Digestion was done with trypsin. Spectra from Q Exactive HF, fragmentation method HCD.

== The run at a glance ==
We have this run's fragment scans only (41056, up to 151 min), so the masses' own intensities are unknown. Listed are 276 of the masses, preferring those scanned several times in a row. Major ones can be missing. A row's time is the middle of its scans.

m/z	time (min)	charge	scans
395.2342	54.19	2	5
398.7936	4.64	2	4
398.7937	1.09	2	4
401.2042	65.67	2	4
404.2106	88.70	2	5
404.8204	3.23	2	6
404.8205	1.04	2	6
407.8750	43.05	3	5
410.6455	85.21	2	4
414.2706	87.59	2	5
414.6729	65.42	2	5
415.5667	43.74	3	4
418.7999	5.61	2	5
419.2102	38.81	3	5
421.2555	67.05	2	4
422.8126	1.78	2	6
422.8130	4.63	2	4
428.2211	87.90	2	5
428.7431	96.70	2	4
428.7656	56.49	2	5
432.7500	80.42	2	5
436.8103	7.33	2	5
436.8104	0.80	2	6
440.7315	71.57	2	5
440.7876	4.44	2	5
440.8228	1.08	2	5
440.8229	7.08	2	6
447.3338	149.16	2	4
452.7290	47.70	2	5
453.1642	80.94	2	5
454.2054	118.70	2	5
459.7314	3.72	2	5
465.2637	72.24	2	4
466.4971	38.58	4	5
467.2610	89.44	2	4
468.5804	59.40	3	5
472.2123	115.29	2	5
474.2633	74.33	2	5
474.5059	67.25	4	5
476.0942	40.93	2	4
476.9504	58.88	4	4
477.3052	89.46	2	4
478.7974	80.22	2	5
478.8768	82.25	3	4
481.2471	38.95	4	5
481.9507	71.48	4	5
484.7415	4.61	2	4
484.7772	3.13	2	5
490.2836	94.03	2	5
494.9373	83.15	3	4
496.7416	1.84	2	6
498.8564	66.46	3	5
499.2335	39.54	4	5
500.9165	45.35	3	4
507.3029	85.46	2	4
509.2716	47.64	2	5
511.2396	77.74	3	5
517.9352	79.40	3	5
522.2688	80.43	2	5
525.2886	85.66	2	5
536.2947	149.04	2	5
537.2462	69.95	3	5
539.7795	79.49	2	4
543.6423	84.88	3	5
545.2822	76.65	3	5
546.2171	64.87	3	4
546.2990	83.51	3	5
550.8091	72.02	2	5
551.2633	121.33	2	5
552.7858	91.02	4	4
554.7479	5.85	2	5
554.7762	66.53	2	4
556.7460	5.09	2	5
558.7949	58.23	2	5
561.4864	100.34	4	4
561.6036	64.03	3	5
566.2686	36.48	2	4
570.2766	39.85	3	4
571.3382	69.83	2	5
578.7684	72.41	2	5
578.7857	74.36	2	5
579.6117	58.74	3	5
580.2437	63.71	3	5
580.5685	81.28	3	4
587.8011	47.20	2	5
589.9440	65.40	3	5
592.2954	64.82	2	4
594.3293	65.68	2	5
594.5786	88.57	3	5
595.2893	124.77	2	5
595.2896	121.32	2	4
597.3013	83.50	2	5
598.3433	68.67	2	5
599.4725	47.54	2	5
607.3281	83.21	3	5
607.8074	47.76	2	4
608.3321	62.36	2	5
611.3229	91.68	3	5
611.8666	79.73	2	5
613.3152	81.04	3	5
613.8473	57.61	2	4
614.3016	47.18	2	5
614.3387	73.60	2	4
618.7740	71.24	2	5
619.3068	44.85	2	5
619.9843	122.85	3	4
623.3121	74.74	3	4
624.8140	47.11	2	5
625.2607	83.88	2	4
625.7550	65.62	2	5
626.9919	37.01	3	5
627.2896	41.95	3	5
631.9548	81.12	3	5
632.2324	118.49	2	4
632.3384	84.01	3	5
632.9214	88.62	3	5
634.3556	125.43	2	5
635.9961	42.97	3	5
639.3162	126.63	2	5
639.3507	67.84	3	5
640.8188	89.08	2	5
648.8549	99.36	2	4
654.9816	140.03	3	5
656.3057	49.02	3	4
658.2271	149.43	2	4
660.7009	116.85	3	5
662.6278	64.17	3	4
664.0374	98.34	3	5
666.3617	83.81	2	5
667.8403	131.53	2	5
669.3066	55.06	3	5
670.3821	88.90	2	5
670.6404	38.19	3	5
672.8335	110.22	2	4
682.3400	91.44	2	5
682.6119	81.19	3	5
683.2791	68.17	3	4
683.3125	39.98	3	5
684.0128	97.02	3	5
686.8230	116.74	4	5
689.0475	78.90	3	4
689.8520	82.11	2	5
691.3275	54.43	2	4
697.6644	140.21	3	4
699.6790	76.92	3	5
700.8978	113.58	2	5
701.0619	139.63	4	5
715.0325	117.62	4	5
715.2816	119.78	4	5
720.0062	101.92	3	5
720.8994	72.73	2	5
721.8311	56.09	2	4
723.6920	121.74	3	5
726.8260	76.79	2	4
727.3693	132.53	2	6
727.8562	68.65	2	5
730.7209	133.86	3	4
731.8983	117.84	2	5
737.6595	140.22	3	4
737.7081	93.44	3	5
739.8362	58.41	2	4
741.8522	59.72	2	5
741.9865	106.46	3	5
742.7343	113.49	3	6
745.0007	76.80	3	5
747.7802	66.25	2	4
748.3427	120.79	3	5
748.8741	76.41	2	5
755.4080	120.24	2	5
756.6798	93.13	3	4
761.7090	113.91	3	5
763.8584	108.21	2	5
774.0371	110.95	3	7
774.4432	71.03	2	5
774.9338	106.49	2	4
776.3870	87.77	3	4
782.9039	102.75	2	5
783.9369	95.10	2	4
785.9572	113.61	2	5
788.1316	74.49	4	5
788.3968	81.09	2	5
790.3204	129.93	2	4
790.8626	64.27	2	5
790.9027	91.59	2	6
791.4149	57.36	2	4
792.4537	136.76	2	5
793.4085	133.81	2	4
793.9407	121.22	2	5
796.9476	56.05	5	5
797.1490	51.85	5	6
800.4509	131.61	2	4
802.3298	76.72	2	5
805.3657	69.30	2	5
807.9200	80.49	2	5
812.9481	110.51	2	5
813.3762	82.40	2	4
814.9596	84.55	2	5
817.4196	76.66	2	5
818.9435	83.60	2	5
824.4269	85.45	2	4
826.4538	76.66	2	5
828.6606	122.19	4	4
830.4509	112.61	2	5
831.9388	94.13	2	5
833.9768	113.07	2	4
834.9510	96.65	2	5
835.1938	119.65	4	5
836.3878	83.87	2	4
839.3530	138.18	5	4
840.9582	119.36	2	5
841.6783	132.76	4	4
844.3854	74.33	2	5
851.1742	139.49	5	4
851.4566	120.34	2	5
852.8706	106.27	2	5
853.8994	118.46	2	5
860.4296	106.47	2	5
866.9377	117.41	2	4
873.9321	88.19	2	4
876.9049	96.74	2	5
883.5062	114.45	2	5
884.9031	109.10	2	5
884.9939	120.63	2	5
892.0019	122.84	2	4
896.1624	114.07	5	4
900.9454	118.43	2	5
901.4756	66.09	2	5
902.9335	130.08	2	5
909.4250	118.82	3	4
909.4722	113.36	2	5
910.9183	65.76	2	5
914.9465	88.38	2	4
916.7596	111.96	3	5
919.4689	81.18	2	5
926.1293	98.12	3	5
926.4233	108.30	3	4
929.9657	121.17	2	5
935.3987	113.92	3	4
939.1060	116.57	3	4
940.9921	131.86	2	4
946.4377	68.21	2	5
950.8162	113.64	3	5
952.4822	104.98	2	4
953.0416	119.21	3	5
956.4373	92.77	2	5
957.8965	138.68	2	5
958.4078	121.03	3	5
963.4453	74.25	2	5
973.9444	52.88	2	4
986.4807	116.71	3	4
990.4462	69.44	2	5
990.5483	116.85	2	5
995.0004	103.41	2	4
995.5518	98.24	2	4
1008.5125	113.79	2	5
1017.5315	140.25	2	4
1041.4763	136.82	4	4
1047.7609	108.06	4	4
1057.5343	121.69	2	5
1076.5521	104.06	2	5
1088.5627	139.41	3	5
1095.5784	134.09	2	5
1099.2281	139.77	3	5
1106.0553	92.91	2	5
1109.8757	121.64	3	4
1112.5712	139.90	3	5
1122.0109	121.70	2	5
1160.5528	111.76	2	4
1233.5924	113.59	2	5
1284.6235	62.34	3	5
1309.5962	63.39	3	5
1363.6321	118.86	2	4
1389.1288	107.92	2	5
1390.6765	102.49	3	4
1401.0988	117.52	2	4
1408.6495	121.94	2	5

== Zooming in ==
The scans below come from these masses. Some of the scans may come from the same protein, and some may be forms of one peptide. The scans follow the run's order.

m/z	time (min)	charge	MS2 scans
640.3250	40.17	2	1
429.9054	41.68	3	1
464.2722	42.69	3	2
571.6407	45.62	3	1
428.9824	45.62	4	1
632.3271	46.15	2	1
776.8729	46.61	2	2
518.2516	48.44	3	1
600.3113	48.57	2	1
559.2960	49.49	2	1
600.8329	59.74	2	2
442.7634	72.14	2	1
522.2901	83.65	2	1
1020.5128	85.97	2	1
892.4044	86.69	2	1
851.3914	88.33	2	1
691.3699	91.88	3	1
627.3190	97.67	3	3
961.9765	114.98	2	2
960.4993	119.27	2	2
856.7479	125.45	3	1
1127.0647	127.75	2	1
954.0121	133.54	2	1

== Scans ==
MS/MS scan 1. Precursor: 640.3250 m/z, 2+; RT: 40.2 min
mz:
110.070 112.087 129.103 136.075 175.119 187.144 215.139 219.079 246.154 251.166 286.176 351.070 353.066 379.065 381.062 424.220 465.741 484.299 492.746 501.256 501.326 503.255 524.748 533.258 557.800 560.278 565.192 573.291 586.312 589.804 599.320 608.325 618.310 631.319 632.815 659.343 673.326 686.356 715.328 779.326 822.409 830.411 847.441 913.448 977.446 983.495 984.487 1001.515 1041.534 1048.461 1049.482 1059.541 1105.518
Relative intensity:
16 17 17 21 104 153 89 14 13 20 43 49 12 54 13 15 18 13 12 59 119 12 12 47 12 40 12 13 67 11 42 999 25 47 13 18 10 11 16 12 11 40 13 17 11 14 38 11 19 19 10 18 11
What each peak is: 175.12 is y(1), 501.33 is y(4), 847.44 is y(8), 424.22 is y(8)^2, 533.26 is y(10)^2, 589.80 is y(11)^2, 215.14 is b(2), 286.18 is b(3), 779.33 is b(8), 1105.52 is b(11), 484.30 is y(4)-NH3, 599.32 is y(5)-NH3, 686.36 is y(6)-NH3, 830.41 is y(8)-NH3, 977.45 is y(9)-NH3, 1001.52 is y(10)-CH4SO, 501.26 is y(10)-CH4SO^2, 524.75 is y(10)-NH3^2, 557.80 is y(11)-CH4SO^2, 715.33 is b(8)-CH4SO, 1041.53 is b(11)-CH4SO, 187.14 is a(2), 608.33 is precursor-CH4SO^2, 631.32 is precursor-H2O^2, 112.09 is imm(R-NH3)
Candidate: TIAM[Oxidation]GSSDGLRR (99%)

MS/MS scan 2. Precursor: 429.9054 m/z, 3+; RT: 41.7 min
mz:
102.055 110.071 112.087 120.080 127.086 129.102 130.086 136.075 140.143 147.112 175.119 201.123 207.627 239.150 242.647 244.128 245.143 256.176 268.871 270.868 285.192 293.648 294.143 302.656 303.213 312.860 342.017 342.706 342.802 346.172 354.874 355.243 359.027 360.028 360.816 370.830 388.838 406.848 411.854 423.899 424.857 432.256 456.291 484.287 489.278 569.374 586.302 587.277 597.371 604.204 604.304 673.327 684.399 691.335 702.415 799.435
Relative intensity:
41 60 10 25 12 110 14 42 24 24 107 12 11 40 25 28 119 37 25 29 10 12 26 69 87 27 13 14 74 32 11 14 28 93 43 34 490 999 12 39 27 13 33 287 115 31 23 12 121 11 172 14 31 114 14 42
What each peak is: 175.12 is y(1), 303.21 is y(2), 432.26 is y(3), 489.28 is y(4), 245.14 is y(4)^2, 799.44 is b(7), 207.63 is y(3)-H2O^2, 201.12 is a(2), 423.90 is precursor-H2O^3, 102.06 is imm(E), 112.09 is imm(R-NH3)
Candidate: DLIAERTGEKR (90%)

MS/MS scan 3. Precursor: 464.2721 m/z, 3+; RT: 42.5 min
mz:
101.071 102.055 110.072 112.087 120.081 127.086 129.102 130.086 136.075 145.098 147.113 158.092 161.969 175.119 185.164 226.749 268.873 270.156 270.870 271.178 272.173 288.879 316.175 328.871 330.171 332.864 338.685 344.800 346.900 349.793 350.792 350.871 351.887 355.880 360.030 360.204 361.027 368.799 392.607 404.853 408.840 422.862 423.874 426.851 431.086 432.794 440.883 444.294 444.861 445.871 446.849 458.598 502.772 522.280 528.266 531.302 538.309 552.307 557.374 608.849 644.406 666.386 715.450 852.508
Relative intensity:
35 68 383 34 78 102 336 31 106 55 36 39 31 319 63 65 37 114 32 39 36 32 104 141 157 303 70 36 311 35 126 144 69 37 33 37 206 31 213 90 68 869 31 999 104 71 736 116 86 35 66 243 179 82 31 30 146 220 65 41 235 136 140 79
What each peak is: 175.12 is y(1), 444.29 is y(4), 557.37 is y(5), 644.41 is y(6), 715.45 is y(7), 852.51 is y(8), 360.20 is y(10)^3, 270.16 is b(4)^2, 338.69 is b(5)^2, 502.77 is b(9)^2, 552.31 is b(10)^2, 608.85 is b(11)^2, 158.09 is y(1)-NH3, 271.18 is y(2)-NH3, 522.28 is b(4)-NH3, 330.17 is b(5)-NH3^2, 458.60 is precursor-NH3^3, 102.06 is imm(E), 110.07 is imm(H), 112.09 is imm(R-NH3)
Candidate: RRPEHASLGVLR (99%)

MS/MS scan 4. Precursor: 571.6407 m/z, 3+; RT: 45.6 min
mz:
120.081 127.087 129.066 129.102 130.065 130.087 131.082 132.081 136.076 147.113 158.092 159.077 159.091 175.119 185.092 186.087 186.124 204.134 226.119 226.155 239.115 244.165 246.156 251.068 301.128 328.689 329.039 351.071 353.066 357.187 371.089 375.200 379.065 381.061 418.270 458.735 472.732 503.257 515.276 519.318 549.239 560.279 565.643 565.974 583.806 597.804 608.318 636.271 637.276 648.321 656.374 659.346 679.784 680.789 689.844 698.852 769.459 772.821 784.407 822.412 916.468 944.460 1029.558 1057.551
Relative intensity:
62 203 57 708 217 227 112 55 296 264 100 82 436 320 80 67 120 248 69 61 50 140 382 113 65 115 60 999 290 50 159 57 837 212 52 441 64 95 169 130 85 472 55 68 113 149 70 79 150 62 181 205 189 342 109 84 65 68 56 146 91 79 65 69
What each peak is: 147.11 is y(1), 204.13 is y(2), 418.27 is y(4), 519.32 is y(5), 656.37 is y(6), 328.69 is y(6)^2, 769.46 is y(7), 549.24 is b(4), 944.46 is b(8), 472.73 is b(8)^2, 1057.55 is b(9), 597.80 is b(10)^2, 648.32 is b(11)^2, 698.85 is b(12)^2, 129.10 is y(1)-H2O, 130.09 is y(1)-NH3, 186.12 is y(2)-H2O, 689.84 is b(12)-H2O^2, 916.47 is a(8), 565.64 is precursor-H2O^3, 565.97 is precursor-NH3^3, 136.08 is imm(Y)
Candidate: YRNDKN[Ammonia-loss]GIIHTTIGK (65%) / something else (35%)

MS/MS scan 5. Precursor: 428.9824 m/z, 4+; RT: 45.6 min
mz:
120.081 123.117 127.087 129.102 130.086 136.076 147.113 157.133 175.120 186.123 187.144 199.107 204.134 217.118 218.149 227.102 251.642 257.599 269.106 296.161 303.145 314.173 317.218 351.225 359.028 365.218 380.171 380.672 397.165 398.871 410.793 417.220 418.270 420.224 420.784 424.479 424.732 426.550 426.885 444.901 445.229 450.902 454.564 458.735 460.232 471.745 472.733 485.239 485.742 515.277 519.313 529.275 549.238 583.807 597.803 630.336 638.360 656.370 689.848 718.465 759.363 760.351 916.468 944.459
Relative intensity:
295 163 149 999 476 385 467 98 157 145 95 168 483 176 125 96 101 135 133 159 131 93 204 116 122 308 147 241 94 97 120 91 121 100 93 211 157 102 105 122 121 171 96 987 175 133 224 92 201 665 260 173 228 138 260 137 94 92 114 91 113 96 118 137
What each peak is: 147.11 is y(1), 204.13 is y(2), 317.22 is y(3), 418.27 is y(4), 519.31 is y(5), 656.37 is y(6), 549.24 is b(4), 944.46 is b(8), 472.73 is b(8)^2, 529.28 is b(9)^2, 597.80 is b(10)^2, 398.87 is b(10)^3, 129.10 is y(1)-H2O, 130.09 is y(1)-NH3, 186.12 is y(2)-H2O, 638.36 is y(6)-H2O, 303.15 is b(2)-NH3, 689.85 is b(12)-H2O^2, 916.47 is a(8), 424.48 is precursor-H2O^4, 136.08 is imm(Y), 424.73 is precursor-H2O^4 iso1
Candidate: YRNDKN[Ammonia-loss]GIIHTTIGK (65%) / YRN[Ammonia-loss]DKNGIIHTTIGK (5%) / something else (30%)

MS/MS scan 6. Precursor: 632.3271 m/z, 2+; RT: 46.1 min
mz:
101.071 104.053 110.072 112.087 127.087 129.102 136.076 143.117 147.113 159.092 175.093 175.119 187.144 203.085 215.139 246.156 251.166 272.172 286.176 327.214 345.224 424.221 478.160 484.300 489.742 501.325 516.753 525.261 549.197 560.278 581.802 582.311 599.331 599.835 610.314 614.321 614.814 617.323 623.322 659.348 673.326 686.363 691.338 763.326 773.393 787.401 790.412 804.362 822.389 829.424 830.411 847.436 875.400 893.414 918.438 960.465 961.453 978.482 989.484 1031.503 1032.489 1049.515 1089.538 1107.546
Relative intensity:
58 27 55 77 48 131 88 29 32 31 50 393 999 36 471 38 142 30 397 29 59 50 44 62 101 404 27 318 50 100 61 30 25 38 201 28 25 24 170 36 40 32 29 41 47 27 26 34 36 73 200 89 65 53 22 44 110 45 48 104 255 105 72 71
Compared with scan 1, the neutral mass is about 16.00 Da lighter. Recurring here: scan 1's b(2), b(3), y(1), y(4), y(8) and y(8)^2. Moved by the same mass, divided by the ion's charge: scan 1's b(8) to 763.33, b(11) to 1089.54, y(10)^2 to 525.26, y(11)^2 to 581.80.
What each peak is: 175.12 is y(1), 501.33 is y(4), 790.41 is y(7), 847.44 is y(8), 424.22 is y(8)^2, 978.48 is y(9), 489.74 is y(9)^2, 1049.52 is y(10), 525.26 is y(10)^2, 581.80 is y(11)^2, 215.14 is b(2), 286.18 is b(3), 763.33 is b(8), 1089.54 is b(11), 484.30 is y(4)-NH3, 599.33 is y(5)-NH3, 686.36 is y(6)-NH3, 773.39 is y(7)-NH3, 829.42 is y(8)-H2O, 830.41 is y(8)-NH3, 960.47 is y(9)-H2O, 961.45 is y(9)-NH3, 1031.50 is y(10)-H2O, 1032.49 is y(10)-NH3, 516.75 is y(10)-NH3^2, 187.14 is a(2), 623.32 is precursor-H2O^2, 203.09 is internal AM, 327.21 is internal GLR, 104.05 is imm(M), 112.09 is imm(R-NH3)
Candidate: TIAMGSSDGLRR (99%)

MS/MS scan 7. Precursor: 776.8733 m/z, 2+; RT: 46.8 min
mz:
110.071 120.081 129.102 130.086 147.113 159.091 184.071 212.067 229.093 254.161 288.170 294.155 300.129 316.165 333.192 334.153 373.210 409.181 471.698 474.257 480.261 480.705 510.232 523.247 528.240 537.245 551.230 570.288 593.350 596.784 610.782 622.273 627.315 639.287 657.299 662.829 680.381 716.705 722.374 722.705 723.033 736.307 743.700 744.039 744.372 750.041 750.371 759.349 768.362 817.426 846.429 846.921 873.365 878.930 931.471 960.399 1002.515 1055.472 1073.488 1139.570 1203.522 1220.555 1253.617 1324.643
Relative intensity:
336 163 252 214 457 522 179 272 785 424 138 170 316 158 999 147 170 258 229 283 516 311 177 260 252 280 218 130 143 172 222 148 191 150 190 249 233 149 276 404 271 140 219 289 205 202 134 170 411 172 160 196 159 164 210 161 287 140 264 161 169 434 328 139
What each peak is: 147.11 is y(1), 333.19 is y(2), 480.26 is y(3), 593.35 is y(4), 680.38 is y(5), 817.43 is y(6), 931.47 is y(7), 1002.52 is y(8), 1139.57 is y(9), 570.29 is y(9)^2, 1253.62 is y(11), 627.32 is y(11)^2, 1324.64 is y(12), 662.83 is y(12)^2, 229.09 is b(2), 300.13 is b(3), 551.23 is b(6), 622.27 is b(7), 736.31 is b(8), 873.37 is b(9), 960.40 is b(10), 480.71 is b(10)^2, 1073.49 is b(11), 537.25 is b(11)^2, 1220.56 is b(12), 610.78 is b(12)^2, 129.10 is y(1)-H2O, 130.09 is y(1)-NH3, 316.17 is y(2)-NH3, 212.07 is b(2)-NH3, 471.70 is b(10)-H2O^2, 1055.47 is b(11)-H2O, 528.24 is b(11)-H2O^2, 1203.52 is b(12)-NH3, 768.36 is precursor-NH3^2, 334.15 is internal FW, 110.07 is imm(H), 120.08 is imm(F), 159.09 is imm(W)
Candidate: NNAGGHANHSLFWK (99%)

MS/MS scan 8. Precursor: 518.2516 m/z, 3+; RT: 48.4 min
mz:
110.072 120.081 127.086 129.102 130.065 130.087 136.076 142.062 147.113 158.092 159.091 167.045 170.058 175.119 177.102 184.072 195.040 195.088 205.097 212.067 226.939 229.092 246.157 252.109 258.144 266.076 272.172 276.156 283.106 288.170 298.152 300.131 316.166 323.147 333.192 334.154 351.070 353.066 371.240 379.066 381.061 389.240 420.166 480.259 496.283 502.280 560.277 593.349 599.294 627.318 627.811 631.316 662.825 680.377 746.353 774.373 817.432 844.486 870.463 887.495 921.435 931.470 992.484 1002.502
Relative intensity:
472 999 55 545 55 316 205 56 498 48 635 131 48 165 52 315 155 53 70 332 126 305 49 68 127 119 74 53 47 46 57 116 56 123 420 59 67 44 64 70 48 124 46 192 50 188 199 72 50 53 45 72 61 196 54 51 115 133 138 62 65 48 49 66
Same neutral mass as scan 7, at another charge, but 2 min later. The peaks in common include that scan's y(3), y(4), y(5), y(6), y(7), y(8), y(11)^2 and y(12)^2.
What each peak is: 147.11 is y(1), 333.19 is y(2), 480.26 is y(3), 593.35 is y(4), 680.38 is y(5), 817.43 is y(6), 931.47 is y(7), 1002.50 is y(8), 627.32 is y(11)^2, 662.83 is y(12)^2, 229.09 is b(2), 300.13 is b(3), 129.10 is y(1)-H2O, 130.09 is y(1)-NH3, 316.17 is y(2)-NH3, 212.07 is b(2)-NH3, 283.11 is b(3)-NH3, 195.09 is internal GH, 252.11 is internal NH, 323.15 is internal HAN, 334.15 is internal FW, 110.07 is imm(H), 120.08 is imm(F), 159.09 is imm(W)
Candidate: NNAGGHANHSLFWK (99%)

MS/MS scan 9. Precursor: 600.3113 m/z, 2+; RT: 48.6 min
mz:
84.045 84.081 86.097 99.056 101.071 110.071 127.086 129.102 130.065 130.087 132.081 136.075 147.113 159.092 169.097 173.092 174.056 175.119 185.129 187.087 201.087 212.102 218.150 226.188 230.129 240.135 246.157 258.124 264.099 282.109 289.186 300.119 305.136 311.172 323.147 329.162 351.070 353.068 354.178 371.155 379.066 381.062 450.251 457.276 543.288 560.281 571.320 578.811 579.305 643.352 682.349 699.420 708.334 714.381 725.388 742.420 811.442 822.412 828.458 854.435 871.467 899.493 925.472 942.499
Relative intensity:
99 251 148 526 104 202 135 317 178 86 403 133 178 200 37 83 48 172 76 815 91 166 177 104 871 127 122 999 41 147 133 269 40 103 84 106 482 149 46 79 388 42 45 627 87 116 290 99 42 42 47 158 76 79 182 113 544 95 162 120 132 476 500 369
What each peak is: 147.11 is y(1), 218.15 is y(2), 289.19 is y(3), 457.28 is y(5), 571.32 is y(6), 742.42 is y(7), 871.47 is y(8), 942.50 is y(9), 258.12 is b(2), 329.16 is b(3), 129.10 is y(1)-H2O, 130.09 is y(1)-NH3, 725.39 is y(7)-NH3, 854.44 is y(8)-NH3, 925.47 is y(9)-NH3, 230.13 is a(2), 240.14 is internal PAA, 311.17 is internal PAAA, 354.18 is internal NPAA, 84.05 is imm(E-H2O), 84.08 is imm(K-NH3), 159.09 is imm(W)
Candidate: AWAEK[Carbamyl]NPAAAK (90%)

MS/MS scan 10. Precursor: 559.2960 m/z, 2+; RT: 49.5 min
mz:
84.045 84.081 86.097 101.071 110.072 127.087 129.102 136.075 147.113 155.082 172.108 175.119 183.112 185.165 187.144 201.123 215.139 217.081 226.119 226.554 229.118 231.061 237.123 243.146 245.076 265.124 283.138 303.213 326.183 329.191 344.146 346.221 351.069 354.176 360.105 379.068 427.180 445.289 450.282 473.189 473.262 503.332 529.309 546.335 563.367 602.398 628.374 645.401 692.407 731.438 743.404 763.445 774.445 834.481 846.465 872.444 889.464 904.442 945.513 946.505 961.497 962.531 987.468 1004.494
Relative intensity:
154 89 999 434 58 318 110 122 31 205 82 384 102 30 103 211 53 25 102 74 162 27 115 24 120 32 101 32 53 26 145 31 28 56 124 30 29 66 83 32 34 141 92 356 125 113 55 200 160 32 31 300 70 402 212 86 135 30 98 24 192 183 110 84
What each peak is: 175.12 is y(1), 445.29 is y(4), 774.45 is y(7), 889.46 is y(8), 229.12 is b(2), 344.15 is b(3), 872.44 is b(8), 201.12 is a(2), 84.05 is imm(E-H2O), 84.08 is imm(K-NH3), 86.10 is imm(L/I)
Candidate: EVDISEKAAR (98%)

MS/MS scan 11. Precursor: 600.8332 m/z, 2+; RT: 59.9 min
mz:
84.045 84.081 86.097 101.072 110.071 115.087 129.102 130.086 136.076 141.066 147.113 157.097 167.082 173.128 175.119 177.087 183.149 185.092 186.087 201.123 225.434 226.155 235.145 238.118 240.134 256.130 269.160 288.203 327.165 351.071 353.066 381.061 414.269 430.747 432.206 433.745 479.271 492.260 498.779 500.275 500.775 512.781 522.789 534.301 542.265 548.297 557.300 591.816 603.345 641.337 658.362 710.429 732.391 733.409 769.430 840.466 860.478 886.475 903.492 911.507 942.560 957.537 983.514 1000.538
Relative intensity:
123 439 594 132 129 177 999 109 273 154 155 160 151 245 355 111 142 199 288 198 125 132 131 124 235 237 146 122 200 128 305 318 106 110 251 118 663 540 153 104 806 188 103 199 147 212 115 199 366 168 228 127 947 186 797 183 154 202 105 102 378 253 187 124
What each peak is: 175.12 is y(1), 288.20 is y(2), 603.35 is y(5), 732.39 is y(6), 903.49 is y(7), 1000.54 is y(8), 500.78 is y(8)^2, 201.12 is b(2), 983.51 is y(8)-NH3, 492.26 is y(8)-NH3^2, 173.13 is a(2), 84.05 is imm(E-H2O), 86.10 is imm(L/I)
Candidate: LSPK[Carbamyl]ESEVLR (55%) / [Carbamyl]-LSPKESEVLR (35%) / something else (10%)

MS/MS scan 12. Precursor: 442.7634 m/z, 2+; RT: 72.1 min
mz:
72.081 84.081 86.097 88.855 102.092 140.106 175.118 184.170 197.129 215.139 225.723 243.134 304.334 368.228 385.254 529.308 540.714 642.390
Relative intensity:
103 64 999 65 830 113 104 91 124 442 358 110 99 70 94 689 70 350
What each peak is: 175.12 is y(1), 385.25 is y(3), 529.31 is y(5), 642.39 is y(6), 243.13 is b(2), 368.23 is y(3)-NH3, 215.14 is a(2), 86.10 is imm(L/I)
Candidate: ELLGSPLR (98%)

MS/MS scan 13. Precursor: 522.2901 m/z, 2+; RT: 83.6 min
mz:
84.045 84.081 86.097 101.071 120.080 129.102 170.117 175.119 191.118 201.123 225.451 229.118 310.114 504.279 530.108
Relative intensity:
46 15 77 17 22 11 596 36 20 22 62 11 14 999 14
What each peak is: 175.12 is y(1), 504.28 is y(4), 84.05 is a(1), 201.12 is internal LS, 86.10 is imm(L/I), 101.07 is imm(Q)
Candidate: [Gln->pyro-Glu]-QTTLLSELR (70%) / something else (30%)

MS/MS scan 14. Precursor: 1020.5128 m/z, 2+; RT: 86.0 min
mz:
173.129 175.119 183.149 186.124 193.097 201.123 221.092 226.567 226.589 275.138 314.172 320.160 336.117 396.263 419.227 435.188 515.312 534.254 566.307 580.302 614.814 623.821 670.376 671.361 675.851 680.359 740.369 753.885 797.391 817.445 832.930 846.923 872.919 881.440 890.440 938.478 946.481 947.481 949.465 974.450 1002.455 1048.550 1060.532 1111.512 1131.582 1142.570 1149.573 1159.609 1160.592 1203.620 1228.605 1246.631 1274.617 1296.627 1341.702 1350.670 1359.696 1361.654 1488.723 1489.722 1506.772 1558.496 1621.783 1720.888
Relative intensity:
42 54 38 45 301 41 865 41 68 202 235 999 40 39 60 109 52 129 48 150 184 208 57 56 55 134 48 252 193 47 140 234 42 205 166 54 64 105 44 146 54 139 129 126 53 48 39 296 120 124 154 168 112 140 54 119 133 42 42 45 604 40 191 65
What each peak is: none made
Candidate: none found

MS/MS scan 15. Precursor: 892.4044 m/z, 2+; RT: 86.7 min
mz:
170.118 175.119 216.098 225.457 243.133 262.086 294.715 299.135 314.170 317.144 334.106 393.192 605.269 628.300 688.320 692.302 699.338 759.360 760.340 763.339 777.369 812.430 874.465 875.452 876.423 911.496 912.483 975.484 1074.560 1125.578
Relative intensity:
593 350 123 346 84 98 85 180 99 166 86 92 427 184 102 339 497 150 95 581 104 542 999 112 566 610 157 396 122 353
What each peak is: 175.12 is y(1), 393.19 is y(3), 605.27 is y(5), 692.30 is y(6), 763.34 is y(7), 876.42 is y(8), 975.48 is y(9), 1074.56 is y(10), 334.11 is b(3), 628.30 is y(6)-CH4SO, 699.34 is y(7)-CH4SO, 812.43 is y(8)-CH4SO, 911.50 is y(9)-CH4SO, 314.17 is internal DVV
Candidate: GEM[Oxidation]NFDVVIASPDAM[Oxidation]R (99%)

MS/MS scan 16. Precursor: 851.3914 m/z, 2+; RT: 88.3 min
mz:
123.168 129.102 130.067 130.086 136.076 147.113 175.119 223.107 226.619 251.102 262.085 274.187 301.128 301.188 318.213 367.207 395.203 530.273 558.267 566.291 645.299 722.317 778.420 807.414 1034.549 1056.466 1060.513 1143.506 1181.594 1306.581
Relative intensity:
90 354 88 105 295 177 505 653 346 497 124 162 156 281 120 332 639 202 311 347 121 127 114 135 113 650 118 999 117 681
What each peak is: 175.12 is y(1), 274.19 is y(2), 1056.47 is y(8), 1143.51 is y(9), 1306.58 is y(10), 722.32 is y(11)^2, 395.20 is b(4), 558.27 is b(5), 645.30 is b(6), 367.21 is a(4), 530.27 is a(5), 223.11 is internal YS-CO, 251.10 is internal YS, 301.13 is internal HY, 136.08 is imm(Y)
Candidate: SGLHYSPM[Oxidation]FDFEVR isolated at M+1 (85%) / something else (15%)

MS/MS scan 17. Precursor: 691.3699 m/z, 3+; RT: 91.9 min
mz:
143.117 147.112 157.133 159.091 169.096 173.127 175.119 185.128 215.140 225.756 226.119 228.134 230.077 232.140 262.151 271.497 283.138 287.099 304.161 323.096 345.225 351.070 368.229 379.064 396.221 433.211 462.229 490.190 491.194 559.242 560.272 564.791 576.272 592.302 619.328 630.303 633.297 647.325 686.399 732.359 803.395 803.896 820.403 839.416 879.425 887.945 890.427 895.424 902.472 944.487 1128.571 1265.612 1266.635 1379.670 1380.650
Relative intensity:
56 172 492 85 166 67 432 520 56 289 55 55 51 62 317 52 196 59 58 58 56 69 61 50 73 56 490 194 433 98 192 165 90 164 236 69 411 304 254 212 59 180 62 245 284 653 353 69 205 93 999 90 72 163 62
What each peak is: 175.12 is y(1), 232.14 is y(2), 345.23 is y(3), 686.40 is y(6), 902.47 is y(8), 1128.57 is y(10), 564.79 is y(10)^2, 1265.61 is y(11), 1379.67 is y(12), 803.90 is y(14)^2, 839.42 is y(15)^2, 887.95 is y(16)^2, 592.30 is y(16)^3, 944.49 is y(17)^2, 185.13 is b(2), 879.43 is y(16)-NH3^2, 157.13 is a(2), 169.10 is internal PA, 228.13 is internal NI, 283.14 is internal PAN, 396.22 is internal IPAN, 647.33 is internal PANINH
Candidate: AIIPANINHPESEPMIIGR (99%)

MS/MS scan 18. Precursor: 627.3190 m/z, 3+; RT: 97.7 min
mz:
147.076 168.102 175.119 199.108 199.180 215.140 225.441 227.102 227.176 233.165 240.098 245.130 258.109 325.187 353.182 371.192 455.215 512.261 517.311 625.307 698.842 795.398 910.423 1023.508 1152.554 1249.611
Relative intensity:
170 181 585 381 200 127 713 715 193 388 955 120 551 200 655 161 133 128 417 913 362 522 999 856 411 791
What each peak is: 175.12 is y(1), 517.31 is y(4), 795.40 is y(6), 910.42 is y(7), 1023.51 is y(8), 512.26 is y(8)^2, 1152.55 is y(9), 1249.61 is y(10), 625.31 is y(10)^2, 698.84 is y(11)^2, 258.11 is b(2), 371.19 is b(3), 240.10 is b(2)-H2O, 353.18 is b(3)-H2O, 199.11 is internal PE-CO, 199.18 is internal II-CO, 227.10 is internal PE, 227.18 is internal II, 245.13 is internal FP, 455.22 is internal PEID
Candidate: EQIIFPEIDYDKVDR (99%)

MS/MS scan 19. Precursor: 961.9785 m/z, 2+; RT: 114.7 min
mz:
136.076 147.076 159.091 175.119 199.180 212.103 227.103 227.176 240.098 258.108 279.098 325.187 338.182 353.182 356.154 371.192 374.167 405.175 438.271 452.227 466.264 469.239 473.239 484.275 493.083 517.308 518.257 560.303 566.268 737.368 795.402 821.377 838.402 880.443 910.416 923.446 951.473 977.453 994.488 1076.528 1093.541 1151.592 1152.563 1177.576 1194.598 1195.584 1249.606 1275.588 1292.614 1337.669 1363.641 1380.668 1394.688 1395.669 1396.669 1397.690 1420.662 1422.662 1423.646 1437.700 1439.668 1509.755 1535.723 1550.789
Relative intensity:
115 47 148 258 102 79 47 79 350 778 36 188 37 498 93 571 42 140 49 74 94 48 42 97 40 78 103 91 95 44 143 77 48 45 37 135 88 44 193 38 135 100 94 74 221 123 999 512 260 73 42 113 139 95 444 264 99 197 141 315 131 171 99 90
What each peak is: none made
Candidate: unknown

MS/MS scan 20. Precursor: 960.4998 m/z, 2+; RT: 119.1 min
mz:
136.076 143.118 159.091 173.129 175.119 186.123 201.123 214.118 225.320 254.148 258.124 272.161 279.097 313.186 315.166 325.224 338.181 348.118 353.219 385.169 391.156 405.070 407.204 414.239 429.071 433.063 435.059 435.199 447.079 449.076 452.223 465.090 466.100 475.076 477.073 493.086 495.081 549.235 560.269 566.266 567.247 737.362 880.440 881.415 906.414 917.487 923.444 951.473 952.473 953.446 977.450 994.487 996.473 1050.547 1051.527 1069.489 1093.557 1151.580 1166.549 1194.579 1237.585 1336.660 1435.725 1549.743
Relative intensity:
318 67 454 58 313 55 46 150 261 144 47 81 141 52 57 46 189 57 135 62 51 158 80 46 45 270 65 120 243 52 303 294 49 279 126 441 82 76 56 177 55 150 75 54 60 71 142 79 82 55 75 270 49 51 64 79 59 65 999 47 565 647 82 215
What each peak is: 175.12 is y(1), 407.20 is y(3), 1069.49 is y(9), 1166.55 is y(10), 1237.59 is y(11), 1336.66 is y(12), 1435.73 is y(13), 1549.74 is y(14), 272.16 is b(3), 254.15 is b(3)-H2O, 353.22 is b(4)-H2O, 143.12 is a(2), 313.19 is internal VNV, 315.17 is internal TVN
Candidate: GITVNVVAPGFIETDMTR (99%)

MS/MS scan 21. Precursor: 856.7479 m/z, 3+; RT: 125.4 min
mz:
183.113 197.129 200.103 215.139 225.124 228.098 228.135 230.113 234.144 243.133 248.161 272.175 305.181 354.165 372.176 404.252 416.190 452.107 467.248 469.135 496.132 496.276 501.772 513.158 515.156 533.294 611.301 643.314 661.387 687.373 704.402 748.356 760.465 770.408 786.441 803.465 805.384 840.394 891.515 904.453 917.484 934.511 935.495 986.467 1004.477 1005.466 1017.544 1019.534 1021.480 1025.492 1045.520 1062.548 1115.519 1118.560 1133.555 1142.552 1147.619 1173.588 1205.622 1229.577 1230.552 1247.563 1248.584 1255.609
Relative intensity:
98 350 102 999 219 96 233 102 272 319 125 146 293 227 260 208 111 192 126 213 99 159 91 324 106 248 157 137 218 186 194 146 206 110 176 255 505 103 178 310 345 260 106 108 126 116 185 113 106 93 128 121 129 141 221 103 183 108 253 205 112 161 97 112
What each peak is: 234.14 is y(2), 305.18 is y(3), 404.25 is y(4), 533.29 is y(5), 704.40 is y(6), 803.47 is y(7), 934.51 is y(8), 1062.55 is y(9), 243.13 is b(2), 372.18 is b(3), 1004.48 is b(8), 1133.56 is b(9), 1247.56 is b(10), 687.37 is y(6)-NH3, 786.44 is y(7)-NH3, 917.48 is y(8)-NH3, 1045.52 is y(9)-NH3, 1173.59 is y(11)-NH3, 225.12 is b(2)-H2O, 354.17 is b(3)-H2O, 467.25 is b(4)-H2O, 840.39 is b(7)-NH3, 986.47 is b(8)-H2O, 1115.52 is b(9)-H2O, 1229.58 is b(10)-H2O, 1230.55 is b(10)-NH3, 215.14 is a(2), 200.10 is internal AQ
Candidate: EIELEDKFENMGAQMVK[Carbamyl]EVASK (90%)

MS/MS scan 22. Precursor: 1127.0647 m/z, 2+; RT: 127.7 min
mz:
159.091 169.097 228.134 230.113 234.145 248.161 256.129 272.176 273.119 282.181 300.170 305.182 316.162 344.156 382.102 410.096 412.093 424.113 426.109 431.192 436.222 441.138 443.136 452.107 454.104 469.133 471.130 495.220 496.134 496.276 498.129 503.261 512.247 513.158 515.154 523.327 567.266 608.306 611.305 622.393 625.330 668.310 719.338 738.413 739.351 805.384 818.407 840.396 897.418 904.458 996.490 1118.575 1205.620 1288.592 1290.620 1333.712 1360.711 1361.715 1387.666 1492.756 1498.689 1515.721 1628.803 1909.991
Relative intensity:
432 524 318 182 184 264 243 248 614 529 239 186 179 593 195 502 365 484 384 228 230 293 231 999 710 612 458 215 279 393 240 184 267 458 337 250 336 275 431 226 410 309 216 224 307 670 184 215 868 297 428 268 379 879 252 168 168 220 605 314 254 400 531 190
What each peak is: 234.15 is y(2), 305.18 is y(3), 436.22 is y(4), 567.27 is y(5), 668.31 is y(6), 739.35 is y(7), 840.40 is y(8), 897.42 is y(9), 996.49 is y(10), 1288.59 is y(12), 1387.67 is y(13), 1515.72 is y(14), 1628.80 is y(15), 1909.99 is y(18), 273.12 is b(3), 344.16 is b(4), 512.25 is b(6), 625.33 is b(7), 738.41 is b(8), 1498.69 is y(14)-NH3, 495.22 is b(6)-NH3, 608.31 is b(7)-NH3, 316.16 is a(4), 230.11 is internal GTA, 282.18 is internal PAL, 523.33 is internal PALLQ, 622.39 is internal PALLQV
Candidate: TGNAPALLQVYEVGTATMMASK (99%)

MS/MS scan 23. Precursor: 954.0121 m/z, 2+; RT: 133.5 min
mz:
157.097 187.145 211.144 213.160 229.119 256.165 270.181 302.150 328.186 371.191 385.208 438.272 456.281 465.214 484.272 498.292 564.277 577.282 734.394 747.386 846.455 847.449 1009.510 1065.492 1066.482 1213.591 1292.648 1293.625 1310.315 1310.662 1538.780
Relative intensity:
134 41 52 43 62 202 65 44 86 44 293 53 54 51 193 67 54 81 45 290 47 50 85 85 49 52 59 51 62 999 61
What each peak is: 577.28 is y(5), 747.39 is y(7), 846.46 is y(8), 1009.51 is y(9), 1310.66 is y(12), 1538.78 is y(14), 157.10 is b(2), 256.17 is b(3), 484.27 is b(5), 1292.65 is y(12)-H2O, 1293.63 is y(12)-NH3, 456.28 is a(5), 211.14 is internal IP, 213.16 is internal VL, 229.12 is internal LD, 270.18 is internal GVL, 302.15 is internal PGF, 328.19 is internal VLD, 385.21 is internal GVLD, 465.21 is internal PGFY, 564.28 is internal PGFYV
Candidate: VGVLDIPGFYVGLTDDVK (99%)

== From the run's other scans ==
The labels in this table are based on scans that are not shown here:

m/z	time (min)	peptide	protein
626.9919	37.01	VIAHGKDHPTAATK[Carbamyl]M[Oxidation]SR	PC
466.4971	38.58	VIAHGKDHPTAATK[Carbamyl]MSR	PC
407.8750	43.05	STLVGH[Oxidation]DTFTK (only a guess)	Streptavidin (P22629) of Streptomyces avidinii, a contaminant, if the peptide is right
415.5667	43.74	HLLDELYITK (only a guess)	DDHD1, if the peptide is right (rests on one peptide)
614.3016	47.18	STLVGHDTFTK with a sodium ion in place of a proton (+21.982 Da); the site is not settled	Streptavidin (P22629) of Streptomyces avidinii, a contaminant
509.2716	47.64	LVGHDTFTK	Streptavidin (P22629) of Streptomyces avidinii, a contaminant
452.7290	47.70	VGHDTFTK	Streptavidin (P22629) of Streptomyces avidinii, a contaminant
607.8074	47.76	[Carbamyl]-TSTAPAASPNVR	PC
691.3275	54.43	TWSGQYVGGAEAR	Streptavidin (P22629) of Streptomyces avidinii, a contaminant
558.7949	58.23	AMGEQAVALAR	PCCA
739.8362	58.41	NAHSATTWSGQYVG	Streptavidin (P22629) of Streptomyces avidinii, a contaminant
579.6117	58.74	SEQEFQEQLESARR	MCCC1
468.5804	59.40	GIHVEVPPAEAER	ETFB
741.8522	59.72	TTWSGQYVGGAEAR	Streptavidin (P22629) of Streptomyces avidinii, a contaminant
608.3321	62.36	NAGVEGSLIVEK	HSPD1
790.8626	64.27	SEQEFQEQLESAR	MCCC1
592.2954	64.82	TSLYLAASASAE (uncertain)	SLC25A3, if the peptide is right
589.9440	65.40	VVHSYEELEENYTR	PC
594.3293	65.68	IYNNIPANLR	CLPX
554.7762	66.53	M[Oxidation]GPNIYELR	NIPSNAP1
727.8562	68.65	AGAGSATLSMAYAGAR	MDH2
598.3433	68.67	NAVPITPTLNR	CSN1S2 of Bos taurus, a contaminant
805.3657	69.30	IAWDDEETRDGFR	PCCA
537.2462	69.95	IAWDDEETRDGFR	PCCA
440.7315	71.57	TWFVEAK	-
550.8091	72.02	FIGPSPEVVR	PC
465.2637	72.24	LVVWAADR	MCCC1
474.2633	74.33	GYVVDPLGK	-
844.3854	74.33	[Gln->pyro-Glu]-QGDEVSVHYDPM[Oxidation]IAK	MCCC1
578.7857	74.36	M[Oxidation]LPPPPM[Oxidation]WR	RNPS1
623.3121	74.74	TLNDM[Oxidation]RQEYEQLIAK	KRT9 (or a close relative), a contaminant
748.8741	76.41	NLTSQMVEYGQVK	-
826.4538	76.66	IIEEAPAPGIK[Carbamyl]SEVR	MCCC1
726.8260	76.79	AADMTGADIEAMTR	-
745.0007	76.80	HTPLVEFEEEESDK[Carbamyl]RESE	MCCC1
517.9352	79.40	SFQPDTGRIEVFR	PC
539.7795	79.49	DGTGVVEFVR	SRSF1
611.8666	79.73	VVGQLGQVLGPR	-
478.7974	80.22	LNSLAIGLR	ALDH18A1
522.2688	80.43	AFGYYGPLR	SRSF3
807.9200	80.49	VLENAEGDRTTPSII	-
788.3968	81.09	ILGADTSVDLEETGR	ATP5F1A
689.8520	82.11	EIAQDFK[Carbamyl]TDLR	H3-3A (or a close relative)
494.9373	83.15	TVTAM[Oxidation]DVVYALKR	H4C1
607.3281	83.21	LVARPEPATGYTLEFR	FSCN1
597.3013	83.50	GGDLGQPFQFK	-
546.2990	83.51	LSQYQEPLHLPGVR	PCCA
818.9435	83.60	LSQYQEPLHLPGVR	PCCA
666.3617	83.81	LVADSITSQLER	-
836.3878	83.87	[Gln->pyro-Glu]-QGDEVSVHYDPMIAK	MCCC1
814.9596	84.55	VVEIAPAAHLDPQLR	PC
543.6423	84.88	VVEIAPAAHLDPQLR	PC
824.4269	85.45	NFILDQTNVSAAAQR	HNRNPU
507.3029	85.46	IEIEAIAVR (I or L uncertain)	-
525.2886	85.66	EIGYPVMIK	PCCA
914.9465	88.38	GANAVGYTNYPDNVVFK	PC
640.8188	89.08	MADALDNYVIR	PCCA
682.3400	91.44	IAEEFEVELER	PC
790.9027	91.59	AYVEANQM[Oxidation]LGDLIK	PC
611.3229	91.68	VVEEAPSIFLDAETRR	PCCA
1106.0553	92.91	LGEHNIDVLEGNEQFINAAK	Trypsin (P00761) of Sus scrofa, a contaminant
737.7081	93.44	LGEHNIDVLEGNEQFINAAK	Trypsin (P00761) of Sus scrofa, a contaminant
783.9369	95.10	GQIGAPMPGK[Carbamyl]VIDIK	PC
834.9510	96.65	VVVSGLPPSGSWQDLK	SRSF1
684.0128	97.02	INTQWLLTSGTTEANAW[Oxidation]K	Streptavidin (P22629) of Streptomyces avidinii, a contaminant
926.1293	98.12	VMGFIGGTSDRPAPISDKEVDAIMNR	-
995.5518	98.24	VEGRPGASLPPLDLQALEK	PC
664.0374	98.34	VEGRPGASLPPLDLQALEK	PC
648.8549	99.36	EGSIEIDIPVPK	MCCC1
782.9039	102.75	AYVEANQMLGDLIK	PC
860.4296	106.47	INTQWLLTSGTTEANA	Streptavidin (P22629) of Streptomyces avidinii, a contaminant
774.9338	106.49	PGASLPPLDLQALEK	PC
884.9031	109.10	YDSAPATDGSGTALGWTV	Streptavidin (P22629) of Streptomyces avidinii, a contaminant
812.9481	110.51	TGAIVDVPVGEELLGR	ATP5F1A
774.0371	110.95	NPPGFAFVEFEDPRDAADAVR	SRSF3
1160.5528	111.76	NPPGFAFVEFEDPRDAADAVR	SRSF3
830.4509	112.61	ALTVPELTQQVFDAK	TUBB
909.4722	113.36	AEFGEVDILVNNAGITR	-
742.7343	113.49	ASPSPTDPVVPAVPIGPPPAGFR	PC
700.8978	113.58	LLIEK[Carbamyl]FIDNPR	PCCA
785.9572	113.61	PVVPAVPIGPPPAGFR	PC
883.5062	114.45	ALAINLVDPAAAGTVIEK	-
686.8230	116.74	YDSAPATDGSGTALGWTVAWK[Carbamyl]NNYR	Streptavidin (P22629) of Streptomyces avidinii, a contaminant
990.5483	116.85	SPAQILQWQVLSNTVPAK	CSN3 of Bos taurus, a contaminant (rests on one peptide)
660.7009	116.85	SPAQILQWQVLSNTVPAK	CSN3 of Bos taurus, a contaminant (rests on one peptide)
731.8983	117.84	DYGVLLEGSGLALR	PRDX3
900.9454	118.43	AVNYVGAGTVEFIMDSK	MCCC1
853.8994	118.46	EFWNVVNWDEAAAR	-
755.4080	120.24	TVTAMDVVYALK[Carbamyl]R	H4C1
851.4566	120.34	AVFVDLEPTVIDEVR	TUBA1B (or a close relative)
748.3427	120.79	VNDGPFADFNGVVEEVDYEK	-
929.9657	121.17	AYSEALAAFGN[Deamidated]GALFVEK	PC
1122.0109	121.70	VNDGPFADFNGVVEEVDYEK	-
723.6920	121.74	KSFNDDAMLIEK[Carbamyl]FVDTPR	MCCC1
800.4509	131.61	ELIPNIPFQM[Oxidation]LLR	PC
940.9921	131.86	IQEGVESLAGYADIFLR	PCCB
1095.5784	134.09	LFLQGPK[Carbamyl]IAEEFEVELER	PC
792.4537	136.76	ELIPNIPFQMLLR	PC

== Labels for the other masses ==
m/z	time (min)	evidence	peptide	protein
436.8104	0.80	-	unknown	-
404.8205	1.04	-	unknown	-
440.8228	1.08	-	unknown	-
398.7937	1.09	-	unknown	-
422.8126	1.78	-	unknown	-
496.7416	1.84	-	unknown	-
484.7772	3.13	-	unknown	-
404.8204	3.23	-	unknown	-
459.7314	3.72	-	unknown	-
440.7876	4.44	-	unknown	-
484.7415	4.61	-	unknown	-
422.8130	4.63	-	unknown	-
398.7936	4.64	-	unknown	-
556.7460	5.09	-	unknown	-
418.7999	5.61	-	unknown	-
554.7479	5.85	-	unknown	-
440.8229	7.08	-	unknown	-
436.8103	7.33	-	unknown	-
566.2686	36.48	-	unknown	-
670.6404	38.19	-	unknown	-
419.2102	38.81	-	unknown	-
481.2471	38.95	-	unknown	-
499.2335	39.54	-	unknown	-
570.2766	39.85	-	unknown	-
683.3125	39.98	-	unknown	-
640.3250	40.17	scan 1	TIAM[Oxidation]GSSDGLRR	-
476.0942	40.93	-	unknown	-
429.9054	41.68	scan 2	DLIAERTGEKR	-
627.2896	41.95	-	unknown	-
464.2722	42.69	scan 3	RRPEHASLGVLR	-
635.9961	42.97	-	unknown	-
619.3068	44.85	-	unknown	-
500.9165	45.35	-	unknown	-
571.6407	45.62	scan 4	YRNDKN[Ammonia-loss]GIIHTTIGK (uncertain)	-
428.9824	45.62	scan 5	YRNDKN[Ammonia-loss]GIIHTTIGK (uncertain)	-
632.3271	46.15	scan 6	TIAMGSSDGLRR	-
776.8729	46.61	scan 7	NNAGGHANHSLFWK	-
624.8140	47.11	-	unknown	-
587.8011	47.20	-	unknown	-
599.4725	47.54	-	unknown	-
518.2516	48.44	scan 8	NNAGGHANHSLFWK	-
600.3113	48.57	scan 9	AWAEK[Carbamyl]NPAAAK	-
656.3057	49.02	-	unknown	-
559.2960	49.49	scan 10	EVDISEKAAR	-
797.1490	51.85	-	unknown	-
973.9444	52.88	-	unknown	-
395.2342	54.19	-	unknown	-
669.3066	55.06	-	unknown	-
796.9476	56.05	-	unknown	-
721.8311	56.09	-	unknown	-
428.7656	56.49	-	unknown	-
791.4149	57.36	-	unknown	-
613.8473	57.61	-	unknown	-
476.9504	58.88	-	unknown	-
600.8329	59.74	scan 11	LSPK[Carbamyl]ESEVLR (site uncertain)	-
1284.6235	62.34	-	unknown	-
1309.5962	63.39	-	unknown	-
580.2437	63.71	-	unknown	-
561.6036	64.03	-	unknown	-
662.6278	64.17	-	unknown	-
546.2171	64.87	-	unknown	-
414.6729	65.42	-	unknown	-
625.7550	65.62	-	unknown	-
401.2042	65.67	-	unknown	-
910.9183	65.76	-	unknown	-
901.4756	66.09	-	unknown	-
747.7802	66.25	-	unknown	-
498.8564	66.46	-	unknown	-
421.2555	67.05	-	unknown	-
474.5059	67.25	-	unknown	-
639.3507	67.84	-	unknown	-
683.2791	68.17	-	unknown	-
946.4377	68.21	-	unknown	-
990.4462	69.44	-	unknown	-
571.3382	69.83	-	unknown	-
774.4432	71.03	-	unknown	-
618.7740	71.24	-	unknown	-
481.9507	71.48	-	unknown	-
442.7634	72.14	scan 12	ELLGSPLR	-
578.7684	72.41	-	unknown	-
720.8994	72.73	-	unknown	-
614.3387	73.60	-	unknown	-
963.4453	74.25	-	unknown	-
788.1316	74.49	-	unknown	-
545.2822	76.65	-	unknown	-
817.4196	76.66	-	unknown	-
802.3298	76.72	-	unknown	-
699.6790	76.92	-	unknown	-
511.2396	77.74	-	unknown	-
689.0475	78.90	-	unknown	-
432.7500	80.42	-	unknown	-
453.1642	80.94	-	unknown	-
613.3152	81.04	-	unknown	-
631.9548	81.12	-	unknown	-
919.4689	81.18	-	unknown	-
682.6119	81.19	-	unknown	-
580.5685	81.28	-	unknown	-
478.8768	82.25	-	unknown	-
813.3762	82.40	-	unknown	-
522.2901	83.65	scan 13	[Gln->pyro-Glu]-QTTLLSELR (uncertain)	-
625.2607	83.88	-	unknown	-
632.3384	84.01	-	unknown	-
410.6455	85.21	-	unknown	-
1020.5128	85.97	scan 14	unknown	-
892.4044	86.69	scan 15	GEM[Oxidation]NFDVVIASPDAM[Oxidation]R	-
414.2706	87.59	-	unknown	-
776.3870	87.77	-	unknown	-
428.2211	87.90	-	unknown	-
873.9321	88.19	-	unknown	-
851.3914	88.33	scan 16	SGLHYSPM[Oxidation]FDFEVR isolated at M+1	-
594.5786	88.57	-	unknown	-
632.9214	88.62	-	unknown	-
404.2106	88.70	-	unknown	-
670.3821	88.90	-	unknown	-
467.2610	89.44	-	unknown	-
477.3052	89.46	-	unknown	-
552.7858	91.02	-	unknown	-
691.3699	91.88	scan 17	AIIPANINHPESEPMIIGR	-
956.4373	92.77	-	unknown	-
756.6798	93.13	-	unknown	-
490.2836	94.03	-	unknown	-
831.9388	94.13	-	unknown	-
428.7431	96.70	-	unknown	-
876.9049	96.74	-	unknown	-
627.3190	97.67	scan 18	EQIIFPEIDYDKVDR	-
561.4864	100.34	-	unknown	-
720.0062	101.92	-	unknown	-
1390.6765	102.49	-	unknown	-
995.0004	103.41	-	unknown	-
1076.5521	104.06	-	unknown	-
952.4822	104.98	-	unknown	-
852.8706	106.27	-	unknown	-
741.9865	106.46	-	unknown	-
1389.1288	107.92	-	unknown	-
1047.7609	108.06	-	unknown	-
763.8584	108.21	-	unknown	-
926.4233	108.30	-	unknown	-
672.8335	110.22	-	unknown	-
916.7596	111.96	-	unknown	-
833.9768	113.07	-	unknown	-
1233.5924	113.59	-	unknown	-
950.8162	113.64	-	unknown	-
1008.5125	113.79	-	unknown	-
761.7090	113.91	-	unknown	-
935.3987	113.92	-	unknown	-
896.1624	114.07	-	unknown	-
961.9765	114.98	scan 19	unknown	-
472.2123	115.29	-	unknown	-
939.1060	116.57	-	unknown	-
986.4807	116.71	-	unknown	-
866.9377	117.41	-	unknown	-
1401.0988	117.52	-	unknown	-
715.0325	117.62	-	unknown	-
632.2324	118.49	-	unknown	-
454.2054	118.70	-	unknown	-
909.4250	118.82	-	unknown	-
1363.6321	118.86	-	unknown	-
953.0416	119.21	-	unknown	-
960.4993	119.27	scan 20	GITVNVVAPGFIETDMTR	-
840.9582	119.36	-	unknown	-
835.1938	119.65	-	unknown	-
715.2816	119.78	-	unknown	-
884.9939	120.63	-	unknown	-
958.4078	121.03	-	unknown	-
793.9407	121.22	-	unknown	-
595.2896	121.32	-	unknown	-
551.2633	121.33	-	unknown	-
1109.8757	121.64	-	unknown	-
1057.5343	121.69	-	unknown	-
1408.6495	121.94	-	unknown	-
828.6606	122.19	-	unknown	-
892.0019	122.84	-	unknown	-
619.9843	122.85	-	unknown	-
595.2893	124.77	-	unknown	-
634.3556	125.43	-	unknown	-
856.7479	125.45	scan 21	EIELEDKFENMGAQMVK[Carbamyl]EVASK	-
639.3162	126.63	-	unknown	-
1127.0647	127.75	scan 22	TGNAPALLQVYEVGTATMMASK	-
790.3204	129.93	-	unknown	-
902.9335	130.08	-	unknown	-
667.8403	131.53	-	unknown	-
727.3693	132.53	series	likely a PEG-type polymer or detergent, one of a series with steps of C2H4O	-
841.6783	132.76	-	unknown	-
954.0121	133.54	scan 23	VGVLDIPGFYVGLTDDVK	-
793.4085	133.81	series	likely a PEG-type polymer or detergent, one of a series with steps of C2H4O	-
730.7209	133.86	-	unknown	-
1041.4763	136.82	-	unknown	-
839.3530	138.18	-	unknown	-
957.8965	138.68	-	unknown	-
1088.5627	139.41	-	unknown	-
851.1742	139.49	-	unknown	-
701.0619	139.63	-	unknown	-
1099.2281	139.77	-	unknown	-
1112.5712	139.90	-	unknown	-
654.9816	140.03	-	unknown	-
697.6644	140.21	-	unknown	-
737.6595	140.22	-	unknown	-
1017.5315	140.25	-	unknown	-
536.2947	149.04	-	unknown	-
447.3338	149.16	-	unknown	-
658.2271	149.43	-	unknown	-